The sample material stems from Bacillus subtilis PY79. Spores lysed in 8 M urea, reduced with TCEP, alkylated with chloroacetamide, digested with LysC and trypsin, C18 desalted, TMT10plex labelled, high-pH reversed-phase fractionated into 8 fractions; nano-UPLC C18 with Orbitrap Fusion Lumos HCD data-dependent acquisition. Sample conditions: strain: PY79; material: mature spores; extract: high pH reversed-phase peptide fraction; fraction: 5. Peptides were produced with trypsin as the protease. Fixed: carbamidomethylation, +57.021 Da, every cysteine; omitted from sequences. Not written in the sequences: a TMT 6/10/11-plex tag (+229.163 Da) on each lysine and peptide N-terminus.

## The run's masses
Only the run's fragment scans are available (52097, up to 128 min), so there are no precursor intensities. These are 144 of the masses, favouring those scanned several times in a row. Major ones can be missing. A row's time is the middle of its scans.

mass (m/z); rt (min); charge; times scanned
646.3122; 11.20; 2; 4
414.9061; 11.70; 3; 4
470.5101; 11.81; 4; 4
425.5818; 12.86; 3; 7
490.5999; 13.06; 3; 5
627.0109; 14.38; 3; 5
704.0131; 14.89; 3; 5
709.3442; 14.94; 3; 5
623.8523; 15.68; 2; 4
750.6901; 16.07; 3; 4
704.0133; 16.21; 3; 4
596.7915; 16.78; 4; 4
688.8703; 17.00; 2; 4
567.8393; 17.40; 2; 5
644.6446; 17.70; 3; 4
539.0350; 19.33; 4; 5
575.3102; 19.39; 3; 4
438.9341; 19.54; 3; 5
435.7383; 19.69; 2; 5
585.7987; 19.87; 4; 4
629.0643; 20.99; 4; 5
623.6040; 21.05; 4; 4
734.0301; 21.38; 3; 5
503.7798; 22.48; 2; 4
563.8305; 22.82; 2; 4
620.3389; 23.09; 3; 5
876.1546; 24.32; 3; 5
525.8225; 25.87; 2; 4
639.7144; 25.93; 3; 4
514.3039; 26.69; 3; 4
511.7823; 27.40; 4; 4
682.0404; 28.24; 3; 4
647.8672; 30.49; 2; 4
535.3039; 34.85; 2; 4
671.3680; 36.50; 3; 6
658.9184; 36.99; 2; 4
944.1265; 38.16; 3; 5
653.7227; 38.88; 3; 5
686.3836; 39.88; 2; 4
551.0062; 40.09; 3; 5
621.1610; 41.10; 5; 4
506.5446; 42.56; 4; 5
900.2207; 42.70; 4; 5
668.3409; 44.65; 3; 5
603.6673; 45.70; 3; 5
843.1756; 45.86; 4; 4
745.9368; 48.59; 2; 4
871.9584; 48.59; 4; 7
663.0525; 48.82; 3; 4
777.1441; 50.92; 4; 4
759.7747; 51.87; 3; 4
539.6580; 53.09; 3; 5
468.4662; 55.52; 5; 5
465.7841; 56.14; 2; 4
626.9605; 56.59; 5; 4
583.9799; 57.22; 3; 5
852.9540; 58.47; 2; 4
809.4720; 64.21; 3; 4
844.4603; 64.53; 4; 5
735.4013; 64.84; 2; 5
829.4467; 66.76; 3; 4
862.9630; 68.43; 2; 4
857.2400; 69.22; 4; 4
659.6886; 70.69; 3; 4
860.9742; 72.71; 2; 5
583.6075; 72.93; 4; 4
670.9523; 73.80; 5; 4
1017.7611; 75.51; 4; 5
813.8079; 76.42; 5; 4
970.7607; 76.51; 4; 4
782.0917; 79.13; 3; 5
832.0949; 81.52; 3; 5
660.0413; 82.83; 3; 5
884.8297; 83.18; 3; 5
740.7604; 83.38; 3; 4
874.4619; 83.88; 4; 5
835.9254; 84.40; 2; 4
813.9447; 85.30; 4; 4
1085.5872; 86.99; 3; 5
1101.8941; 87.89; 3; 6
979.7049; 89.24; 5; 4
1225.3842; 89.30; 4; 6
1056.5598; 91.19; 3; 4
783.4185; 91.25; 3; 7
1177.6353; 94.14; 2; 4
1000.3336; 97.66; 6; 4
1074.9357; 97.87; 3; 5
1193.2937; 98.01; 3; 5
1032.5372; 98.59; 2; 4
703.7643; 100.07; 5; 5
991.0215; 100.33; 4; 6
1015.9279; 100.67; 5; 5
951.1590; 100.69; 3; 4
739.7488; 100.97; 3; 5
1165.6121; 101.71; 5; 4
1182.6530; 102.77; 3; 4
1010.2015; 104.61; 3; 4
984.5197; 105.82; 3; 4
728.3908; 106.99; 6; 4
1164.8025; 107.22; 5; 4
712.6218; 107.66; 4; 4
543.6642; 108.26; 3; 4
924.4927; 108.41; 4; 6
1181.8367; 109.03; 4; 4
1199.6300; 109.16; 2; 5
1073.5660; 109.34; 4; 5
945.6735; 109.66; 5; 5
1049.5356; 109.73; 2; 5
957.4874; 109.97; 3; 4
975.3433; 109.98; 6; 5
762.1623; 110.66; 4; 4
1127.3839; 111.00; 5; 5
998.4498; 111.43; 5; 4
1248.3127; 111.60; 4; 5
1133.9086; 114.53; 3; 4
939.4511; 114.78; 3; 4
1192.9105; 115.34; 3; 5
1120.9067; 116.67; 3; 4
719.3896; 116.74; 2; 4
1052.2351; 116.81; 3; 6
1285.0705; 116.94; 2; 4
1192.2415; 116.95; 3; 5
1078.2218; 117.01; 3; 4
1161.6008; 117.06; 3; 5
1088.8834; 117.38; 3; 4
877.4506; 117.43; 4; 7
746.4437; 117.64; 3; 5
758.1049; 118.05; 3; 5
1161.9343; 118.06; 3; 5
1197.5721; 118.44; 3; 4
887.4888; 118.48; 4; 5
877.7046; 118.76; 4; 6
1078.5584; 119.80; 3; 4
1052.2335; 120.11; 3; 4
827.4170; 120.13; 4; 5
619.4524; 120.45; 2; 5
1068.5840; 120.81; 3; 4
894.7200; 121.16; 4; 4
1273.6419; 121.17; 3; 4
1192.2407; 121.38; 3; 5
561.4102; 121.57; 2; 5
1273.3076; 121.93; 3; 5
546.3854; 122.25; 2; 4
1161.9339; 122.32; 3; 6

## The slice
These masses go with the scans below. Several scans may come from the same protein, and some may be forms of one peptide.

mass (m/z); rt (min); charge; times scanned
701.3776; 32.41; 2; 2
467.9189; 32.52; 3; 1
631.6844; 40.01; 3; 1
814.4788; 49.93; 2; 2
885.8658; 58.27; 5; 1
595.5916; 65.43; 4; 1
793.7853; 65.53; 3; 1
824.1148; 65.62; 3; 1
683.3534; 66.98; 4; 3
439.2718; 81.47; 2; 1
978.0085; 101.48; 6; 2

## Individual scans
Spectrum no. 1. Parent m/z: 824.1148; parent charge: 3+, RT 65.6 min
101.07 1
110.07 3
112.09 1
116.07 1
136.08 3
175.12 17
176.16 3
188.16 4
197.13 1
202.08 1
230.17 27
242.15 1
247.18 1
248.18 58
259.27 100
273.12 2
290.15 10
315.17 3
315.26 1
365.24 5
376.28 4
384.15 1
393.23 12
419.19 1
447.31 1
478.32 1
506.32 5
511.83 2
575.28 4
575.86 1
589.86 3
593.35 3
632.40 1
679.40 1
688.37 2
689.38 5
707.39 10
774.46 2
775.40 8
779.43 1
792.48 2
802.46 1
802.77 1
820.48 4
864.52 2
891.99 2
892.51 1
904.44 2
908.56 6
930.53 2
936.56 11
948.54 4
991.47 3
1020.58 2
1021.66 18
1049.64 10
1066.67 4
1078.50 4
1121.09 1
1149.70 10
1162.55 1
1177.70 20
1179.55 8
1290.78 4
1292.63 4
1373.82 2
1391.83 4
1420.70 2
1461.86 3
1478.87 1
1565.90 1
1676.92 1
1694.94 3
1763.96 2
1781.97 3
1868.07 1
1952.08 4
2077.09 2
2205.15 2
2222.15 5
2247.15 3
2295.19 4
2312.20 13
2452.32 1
Proposed peptide: YISNIQITSSESLGVEDRAR with an M+3 precursor
Assignment confidence: more likely than not
Ions assigned: 175.12 y1 | 393.23 b1 | 506.32 b2 | 593.35 b3 | 707.39 b4 | 820.48 b5 | 948.54 b6 | 2222.15 b18 | 689.38 b4-H2O | 802.46 b5-H2O | 930.53 b6-H2O | 365.24 a1 | 478.32 a2 | 679.40 a4 | 792.48 a5 | 101.07 imm. Q | 112.09 imm. R-NH3 | 136.08 imm. Y | 230.17 intact tag

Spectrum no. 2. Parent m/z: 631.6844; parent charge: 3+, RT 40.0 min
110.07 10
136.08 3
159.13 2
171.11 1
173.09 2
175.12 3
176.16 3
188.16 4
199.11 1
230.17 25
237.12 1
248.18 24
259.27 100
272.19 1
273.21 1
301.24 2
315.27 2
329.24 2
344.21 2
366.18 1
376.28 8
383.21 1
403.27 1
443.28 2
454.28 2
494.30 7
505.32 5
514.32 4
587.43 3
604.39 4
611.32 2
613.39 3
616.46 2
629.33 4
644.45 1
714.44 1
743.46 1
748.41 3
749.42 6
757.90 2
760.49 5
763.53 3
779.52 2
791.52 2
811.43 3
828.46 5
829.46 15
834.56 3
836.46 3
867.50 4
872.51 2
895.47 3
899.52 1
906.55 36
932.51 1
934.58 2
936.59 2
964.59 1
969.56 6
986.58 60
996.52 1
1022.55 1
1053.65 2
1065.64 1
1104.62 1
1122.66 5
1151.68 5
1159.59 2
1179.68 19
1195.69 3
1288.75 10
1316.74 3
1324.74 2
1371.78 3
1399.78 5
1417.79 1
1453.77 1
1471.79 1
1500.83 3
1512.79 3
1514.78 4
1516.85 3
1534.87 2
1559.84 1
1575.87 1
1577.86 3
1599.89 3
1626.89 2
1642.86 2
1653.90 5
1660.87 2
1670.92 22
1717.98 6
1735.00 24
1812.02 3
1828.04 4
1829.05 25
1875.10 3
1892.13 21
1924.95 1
Proposed peptide: M[+15.9949]KYTFNEEK
Assignment confidence: highly likely
Ions assigned: 376.28 y1 | 505.32 y2 | 895.47 y5 | 996.52 y6 | 1159.59 y7 | 1516.85 y8 | 934.58 b4-CH4SO | 1195.69 b6-CH4SO | 1324.74 b7-CH4SO | 1453.77 b8-CH4SO | 136.08 imm. Y | 230.17 intact tag
Probably co-isolated: KGFDPERVEK, 3+, precursor 631.38. Ions: 604.39 y3 | 644.45 b2 | 760.49 y4 | 791.52 b3 | 906.55 b4 | 986.58 y6 | 1288.75 b7

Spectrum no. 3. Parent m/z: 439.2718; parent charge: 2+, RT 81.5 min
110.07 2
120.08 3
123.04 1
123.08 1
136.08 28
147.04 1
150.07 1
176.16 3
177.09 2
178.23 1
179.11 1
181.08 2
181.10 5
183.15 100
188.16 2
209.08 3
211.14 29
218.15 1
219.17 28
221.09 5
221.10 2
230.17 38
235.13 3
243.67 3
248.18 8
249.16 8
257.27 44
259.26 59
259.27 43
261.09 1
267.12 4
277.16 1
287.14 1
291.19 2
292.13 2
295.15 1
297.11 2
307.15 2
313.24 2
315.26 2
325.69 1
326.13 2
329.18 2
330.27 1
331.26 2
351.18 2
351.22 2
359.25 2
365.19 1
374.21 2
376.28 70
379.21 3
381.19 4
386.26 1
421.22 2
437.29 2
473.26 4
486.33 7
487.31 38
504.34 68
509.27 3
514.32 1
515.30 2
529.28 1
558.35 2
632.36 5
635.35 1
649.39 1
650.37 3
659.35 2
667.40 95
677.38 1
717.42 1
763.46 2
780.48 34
Proposed peptide: unassigned

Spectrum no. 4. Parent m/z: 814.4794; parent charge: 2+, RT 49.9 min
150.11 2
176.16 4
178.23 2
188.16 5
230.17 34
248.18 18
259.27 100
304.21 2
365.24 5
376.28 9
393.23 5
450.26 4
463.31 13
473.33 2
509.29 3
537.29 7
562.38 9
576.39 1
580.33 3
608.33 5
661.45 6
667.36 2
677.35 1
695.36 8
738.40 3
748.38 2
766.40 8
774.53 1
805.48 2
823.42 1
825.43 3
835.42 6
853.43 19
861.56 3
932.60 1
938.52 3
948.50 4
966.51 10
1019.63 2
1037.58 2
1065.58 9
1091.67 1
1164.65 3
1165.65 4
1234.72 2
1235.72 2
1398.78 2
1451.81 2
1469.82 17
Proposed peptide: YGSASASIVVSK with an M+1 precursor
Assignment confidence: almost certain
Ions assigned: 376.28 y1 | 463.31 y2 | 562.38 y3 | 661.45 y4 | 774.53 y5 | 861.56 y6 | 932.60 y7 | 1019.63 y8 | 1234.72 y11 | 393.23 b1 | 450.26 b2 | 537.29 b3 | 608.33 b4 | 695.36 b5 | 766.40 b6 | 853.43 b7 | 966.51 b8 | 1065.58 b9 | 1164.65 b10 | 677.35 b5-H2O | 748.38 b6-H2O | 835.42 b7-H2O | 948.50 b8-H2O | 365.24 a1 | 509.29 a3 | 580.33 a4 | 667.36 a5 | 738.40 a6 | 825.43 a7 | 938.52 a8 | 1037.58 a9 | 230.17 intact tag | 1165.65 b10 isotope | 1235.72 y11 isotope

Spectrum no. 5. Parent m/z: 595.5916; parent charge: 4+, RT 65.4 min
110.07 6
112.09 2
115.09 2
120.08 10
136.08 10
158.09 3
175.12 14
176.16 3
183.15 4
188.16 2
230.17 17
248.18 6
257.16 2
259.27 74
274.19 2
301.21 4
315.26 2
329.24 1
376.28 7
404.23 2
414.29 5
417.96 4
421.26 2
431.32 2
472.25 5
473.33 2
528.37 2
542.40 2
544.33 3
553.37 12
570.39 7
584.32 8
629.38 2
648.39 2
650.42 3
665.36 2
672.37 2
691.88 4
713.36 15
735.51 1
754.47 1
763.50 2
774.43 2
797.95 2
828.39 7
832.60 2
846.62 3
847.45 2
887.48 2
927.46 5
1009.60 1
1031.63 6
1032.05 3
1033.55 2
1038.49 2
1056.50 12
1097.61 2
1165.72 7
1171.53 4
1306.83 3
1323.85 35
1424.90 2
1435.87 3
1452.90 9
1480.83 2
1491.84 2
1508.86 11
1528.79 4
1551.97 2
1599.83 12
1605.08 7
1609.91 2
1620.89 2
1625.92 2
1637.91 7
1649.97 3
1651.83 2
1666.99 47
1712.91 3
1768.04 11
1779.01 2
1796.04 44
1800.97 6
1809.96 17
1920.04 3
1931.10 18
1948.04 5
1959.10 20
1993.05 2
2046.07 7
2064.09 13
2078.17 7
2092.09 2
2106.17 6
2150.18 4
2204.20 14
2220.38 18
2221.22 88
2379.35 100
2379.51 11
Proposed peptide: ALRPIAKDEVDEYFVR
Assignment confidence: almost certain
Ions assigned: 175.12 y1 | 274.19 y2 | 421.26 y3 | 584.32 y4 | 713.36 y5 | 828.39 y6 | 927.46 y7 | 1056.50 y8 | 1171.53 y9 | 1528.79 y10 | 1599.83 y11 | 1712.91 y12 | 1809.96 y13 | 301.21 b1 | 414.29 b2 | 570.39 b3 | 1323.85 b8 | 1452.90 b9 | 1551.97 b10 | 1666.99 b11 | 1796.04 b12 | 1959.10 b13 | 2106.17 b14 | 158.09 y1-NH3 | 257.16 y2-NH3 | 404.23 y3-NH3 | 1038.49 y8-H2O | 1948.04 y14-H2O | 553.37 b3-NH3 | 650.42 b4-NH3 | 763.50 b5-NH3 | 1306.83 b8-NH3 | 1435.87 b9-NH3 | 1649.97 b11-NH3 | 1779.01 b12-NH3 | 542.40 a3 | 1424.90 a9 | 1768.04 a12 | 1931.10 a13 | 2078.17 a14 | 2379.35 precursor | 544.33 int AKD | 754.47 int PIAKD | 112.09 imm. R-NH3 | 120.08 imm. F | 136.08 imm. Y | 230.17 intact tag

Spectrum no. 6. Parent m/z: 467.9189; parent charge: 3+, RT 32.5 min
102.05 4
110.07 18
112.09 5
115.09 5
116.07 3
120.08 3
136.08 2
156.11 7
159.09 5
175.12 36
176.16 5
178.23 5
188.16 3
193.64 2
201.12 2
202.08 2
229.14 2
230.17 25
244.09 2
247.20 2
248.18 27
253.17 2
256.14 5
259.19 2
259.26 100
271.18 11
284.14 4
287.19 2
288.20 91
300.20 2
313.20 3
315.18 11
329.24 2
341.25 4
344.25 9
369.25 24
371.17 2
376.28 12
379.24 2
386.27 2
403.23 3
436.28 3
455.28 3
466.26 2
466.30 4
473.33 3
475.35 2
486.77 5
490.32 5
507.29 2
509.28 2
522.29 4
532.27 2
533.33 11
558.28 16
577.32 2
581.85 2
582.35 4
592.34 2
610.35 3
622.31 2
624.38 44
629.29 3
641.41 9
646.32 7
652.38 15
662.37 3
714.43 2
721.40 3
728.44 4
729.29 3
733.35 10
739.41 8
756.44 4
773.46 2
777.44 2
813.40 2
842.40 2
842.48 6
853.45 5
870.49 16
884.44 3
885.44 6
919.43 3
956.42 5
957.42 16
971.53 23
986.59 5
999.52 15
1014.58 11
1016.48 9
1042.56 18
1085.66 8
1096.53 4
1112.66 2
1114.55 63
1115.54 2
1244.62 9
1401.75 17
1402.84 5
Proposed peptide: RPWSNEDLR
Assignment confidence: almost certain
Ions assigned: 175.12 y1 | 288.20 y2 | 403.23 y3 | 532.27 y4 | 646.32 y5 | 733.35 y6 | 919.43 y7 | 1016.48 y8 | 386.27 b1 | 193.64 b1(2+) | 756.44 b4 | 870.49 b5 | 999.52 b6 | 1114.55 b7 | 271.18 y2-NH3 | 629.29 y5-NH3 | 466.30 b2-NH3 | 652.38 b3-NH3 | 739.41 b4-NH3 | 853.45 b5-NH3 | 1096.53 b7-H2O | 641.41 a3 | 728.44 a4 | 842.48 a5 | 971.53 a6 | 1401.75 precursor | 371.17 int PWS | 729.29 int PWSNED | 102.05 imm. E | 112.09 imm. R-NH3 | 159.09 imm. W | 230.17 intact tag

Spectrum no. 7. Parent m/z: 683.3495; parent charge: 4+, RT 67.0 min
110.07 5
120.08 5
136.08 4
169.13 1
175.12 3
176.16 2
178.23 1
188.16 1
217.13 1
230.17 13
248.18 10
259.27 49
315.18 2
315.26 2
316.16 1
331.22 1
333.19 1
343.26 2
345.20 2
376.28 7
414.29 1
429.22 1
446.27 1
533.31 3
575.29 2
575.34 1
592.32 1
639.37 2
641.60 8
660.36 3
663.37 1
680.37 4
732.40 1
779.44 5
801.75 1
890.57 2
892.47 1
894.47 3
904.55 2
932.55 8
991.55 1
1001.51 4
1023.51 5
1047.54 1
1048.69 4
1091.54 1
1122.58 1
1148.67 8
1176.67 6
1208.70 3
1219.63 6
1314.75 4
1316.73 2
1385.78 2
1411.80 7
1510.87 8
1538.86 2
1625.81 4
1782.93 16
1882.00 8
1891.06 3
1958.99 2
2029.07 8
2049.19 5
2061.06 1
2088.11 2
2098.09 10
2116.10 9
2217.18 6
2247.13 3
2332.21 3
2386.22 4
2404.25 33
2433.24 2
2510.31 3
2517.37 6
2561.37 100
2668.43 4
Proposed peptide: unidentified

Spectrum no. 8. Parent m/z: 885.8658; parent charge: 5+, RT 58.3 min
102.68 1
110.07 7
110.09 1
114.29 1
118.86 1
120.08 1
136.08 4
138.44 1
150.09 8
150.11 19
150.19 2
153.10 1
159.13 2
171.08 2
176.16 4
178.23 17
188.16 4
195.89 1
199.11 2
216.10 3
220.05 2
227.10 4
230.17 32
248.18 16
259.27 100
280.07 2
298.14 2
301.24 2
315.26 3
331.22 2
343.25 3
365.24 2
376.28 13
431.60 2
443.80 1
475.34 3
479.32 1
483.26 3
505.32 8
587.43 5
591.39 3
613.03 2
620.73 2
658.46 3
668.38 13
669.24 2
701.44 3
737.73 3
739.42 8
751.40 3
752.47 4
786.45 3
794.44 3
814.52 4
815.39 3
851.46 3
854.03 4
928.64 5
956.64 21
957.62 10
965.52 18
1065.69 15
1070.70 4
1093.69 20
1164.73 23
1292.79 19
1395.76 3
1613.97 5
Proposed peptide: KLGGAAHAQPIKLDYCSNCNDELNTPEAYEK with an M+2 precursor
Assignment confidence: more likely than not
Ions assigned: 376.28 y1 | 505.32 y2 | 668.38 y3 | 739.42 y4 | 965.52 y6 | 483.26 y6(2+) | 587.43 b1 | 956.64 b6 | 1093.69 b7 | 365.24 b7(3+) | 1164.73 b8 | 1292.79 b9 | 431.60 b9(3+) | 620.73 b12(3+) | 928.64 a6 | 1065.69 a7 | 298.14 int PEA | 110.07 imm. H | 136.08 imm. Y | 230.17 intact tag

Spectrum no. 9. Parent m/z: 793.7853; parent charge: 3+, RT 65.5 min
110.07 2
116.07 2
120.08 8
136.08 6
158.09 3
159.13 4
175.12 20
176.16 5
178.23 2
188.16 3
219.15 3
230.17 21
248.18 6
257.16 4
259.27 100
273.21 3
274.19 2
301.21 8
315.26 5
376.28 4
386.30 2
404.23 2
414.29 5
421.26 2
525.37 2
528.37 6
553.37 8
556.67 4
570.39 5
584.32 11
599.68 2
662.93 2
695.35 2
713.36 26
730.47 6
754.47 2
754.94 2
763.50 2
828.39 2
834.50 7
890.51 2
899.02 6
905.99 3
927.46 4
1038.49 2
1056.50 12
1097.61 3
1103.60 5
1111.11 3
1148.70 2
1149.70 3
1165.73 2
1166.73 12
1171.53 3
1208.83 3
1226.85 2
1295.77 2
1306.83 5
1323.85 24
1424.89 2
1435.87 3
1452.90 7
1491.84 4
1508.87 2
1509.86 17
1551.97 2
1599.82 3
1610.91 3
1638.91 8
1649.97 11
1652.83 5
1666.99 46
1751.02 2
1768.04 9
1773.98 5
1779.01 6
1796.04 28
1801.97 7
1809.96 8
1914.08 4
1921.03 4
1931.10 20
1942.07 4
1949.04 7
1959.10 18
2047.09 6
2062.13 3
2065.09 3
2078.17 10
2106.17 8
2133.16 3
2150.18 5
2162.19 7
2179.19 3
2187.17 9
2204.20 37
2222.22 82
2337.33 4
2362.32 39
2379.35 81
The same neutral mass as scan 5, at another charge and at about the same time. Shared peaks include that scan's y4, y5, y6, y7, y8, y9, y11 and y13.
Proposed peptide: ALRPIAKDEVDEYFVR
Assignment confidence: almost certain
Ions assigned: 175.12 y1 | 274.19 y2 | 421.26 y3 | 584.32 y4 | 713.36 y5 | 828.39 y6 | 927.46 y7 | 1056.50 y8 | 1171.53 y9 | 1599.82 y11 | 1809.96 y13 | 301.21 b1 | 414.29 b2 | 570.39 b3 | 1208.83 b7 | 1323.85 b8 | 1452.90 b9 | 1551.97 b10 | 1666.99 b11 | 1796.04 b12 | 1959.10 b13 | 2106.17 b14 | 158.09 y1-NH3 | 257.16 y2-NH3 | 404.23 y3-NH3 | 695.35 y5-H2O | 1038.49 y8-H2O | 1949.04 y14-NH3 | 2062.13 y15-NH3 | 553.37 b3-NH3 | 763.50 b5-NH3 | 1306.83 b8-NH3 | 1435.87 b9-NH3 | 1649.97 b11-NH3 | 1779.01 b12-NH3 | 1942.07 b13-NH3 | 273.21 a1 | 386.30 a2 | 1768.04 a12 | 1931.10 a13 | 2078.17 a14 | 2379.35 precursor | 754.47 int PIAKD | 120.08 imm. F | 136.08 imm. Y | 230.17 intact tag

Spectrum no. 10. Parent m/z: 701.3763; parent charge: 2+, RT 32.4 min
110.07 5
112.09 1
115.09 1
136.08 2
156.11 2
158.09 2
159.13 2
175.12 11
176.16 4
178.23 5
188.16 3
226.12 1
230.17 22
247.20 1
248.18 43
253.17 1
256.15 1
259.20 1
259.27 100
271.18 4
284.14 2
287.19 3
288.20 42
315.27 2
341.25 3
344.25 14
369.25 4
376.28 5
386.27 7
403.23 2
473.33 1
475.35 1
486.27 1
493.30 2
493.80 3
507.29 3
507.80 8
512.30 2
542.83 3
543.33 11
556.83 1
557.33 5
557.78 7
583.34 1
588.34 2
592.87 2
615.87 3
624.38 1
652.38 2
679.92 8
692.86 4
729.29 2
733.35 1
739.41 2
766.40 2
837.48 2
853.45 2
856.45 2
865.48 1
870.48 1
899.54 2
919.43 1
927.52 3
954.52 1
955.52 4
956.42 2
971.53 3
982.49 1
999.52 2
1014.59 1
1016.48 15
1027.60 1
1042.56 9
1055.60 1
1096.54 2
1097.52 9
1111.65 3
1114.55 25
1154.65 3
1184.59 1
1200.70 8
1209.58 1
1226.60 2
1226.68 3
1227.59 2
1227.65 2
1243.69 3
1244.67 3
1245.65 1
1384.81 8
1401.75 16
Same neutral mass as scan 6, in a different charge state and at about the same time. Recurring here: that scan's b6, b7, y1, y2, y3, y6, y7 and y8.
Proposed peptide: RPWSNEDLR
Assignment confidence: almost certain
Ions assigned: 175.12 y1 | 288.20 y2 | 403.23 y3 | 733.35 y6 | 919.43 y7 | 1016.48 y8 | 386.27 b1 | 870.48 b5 | 999.52 b6 | 1114.55 b7 | 557.78 b7(2+) | 1227.65 b8 | 158.09 y1-NH3 | 271.18 y2-NH3 | 652.38 b3-NH3 | 739.41 b4-NH3 | 853.45 b5-NH3 | 982.49 b6-NH3 | 1096.54 b7-H2O | 1097.52 b7-NH3 | 971.53 a6 | 692.86 precursor-NH3(2+) | 1401.75 precursor | 729.29 int PWSNED | 112.09 imm. R-NH3 | 230.17 intact tag

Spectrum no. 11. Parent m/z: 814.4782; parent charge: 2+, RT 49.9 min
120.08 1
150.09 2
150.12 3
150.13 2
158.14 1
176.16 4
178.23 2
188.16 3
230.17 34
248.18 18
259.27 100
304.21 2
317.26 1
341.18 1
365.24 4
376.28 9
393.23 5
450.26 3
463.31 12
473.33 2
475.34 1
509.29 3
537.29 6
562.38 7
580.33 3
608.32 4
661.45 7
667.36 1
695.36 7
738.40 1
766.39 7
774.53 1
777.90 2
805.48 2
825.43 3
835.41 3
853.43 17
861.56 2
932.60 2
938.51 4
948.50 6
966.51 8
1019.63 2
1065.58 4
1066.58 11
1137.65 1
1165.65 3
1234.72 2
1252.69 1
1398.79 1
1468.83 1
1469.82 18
Proposed peptide: YGSASASIVVSK with an M+1 precursor
Assignment confidence: almost certain
Ions assigned: 376.28 y1 | 463.31 y2 | 562.38 y3 | 661.45 y4 | 774.53 y5 | 861.56 y6 | 932.60 y7 | 1019.63 y8 | 1234.72 y11 | 393.23 b1 | 450.26 b2 | 537.29 b3 | 608.32 b4 | 695.36 b5 | 766.39 b6 | 853.43 b7 | 966.51 b8 | 1065.58 b9 | 835.41 b7-H2O | 948.50 b8-H2O | 365.24 a1 | 509.29 a3 | 580.33 a4 | 667.36 a5 | 738.40 a6 | 825.43 a7 | 938.51 a8 | 230.17 intact tag | 1066.58 b9 isotope

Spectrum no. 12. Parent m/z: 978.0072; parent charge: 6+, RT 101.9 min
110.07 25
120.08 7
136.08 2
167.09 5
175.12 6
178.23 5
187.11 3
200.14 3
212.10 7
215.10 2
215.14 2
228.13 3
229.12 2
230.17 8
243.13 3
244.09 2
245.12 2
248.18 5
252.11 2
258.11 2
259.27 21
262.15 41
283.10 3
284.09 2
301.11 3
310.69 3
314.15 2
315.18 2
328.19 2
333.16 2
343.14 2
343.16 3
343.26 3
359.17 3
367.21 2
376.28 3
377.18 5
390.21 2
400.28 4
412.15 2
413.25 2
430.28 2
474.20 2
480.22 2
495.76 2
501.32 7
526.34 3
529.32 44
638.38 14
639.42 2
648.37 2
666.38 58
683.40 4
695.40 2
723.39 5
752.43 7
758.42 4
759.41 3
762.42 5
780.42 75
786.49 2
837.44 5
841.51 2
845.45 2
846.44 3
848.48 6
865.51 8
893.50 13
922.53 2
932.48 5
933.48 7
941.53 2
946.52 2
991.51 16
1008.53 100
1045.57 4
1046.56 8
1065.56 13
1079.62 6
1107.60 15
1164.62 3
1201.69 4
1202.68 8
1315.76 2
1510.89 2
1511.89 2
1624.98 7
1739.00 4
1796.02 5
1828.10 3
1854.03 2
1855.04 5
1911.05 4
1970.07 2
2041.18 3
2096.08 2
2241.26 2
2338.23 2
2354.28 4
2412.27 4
Proposed peptide: unassigned

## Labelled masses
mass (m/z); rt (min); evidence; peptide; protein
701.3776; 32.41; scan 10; RPWSNEDLR; zwf
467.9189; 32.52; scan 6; RPWSNEDLR; zwf
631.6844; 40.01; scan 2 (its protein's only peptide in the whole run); M[+15.9949]KYTFNEEK; iolC (rests on one peptide)
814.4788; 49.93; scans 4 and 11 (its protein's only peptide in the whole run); YGSASASIVVSK with an M+1 precursor; iolC (rests on one peptide)
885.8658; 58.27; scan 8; KLGGAAHAQPIKLDYCSNCNDELNTPEAYEK with an M+2 precursor (uncertain); zwf, if the peptide is right
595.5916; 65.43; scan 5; ALRPIAKDEVDEYFVR; zwf
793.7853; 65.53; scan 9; ALRPIAKDEVDEYFVR; zwf
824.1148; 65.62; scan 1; YISNIQITSSESLGVEDRAR with an M+3 precursor (uncertain); zwf, if the peptide is right
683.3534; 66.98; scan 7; unassigned; -
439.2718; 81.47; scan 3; unassigned; -
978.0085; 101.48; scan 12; unassigned; -

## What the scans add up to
- Scans 2, 4 and 11: 2 peptides of 5-dehydro-2-deoxygluconokinase (iolC, P42414). These scans cover residues 1-9 and 293-304 of its 325 residues.
- Scans 5, 6, 9 and 10: 2 peptides of Glucose-6-phosphate 1-dehydrogenase (zwf, P54547). These scans cover residues 50-58 and 272-287 of its 489 residues. Scans 1 and 8 may belong here too.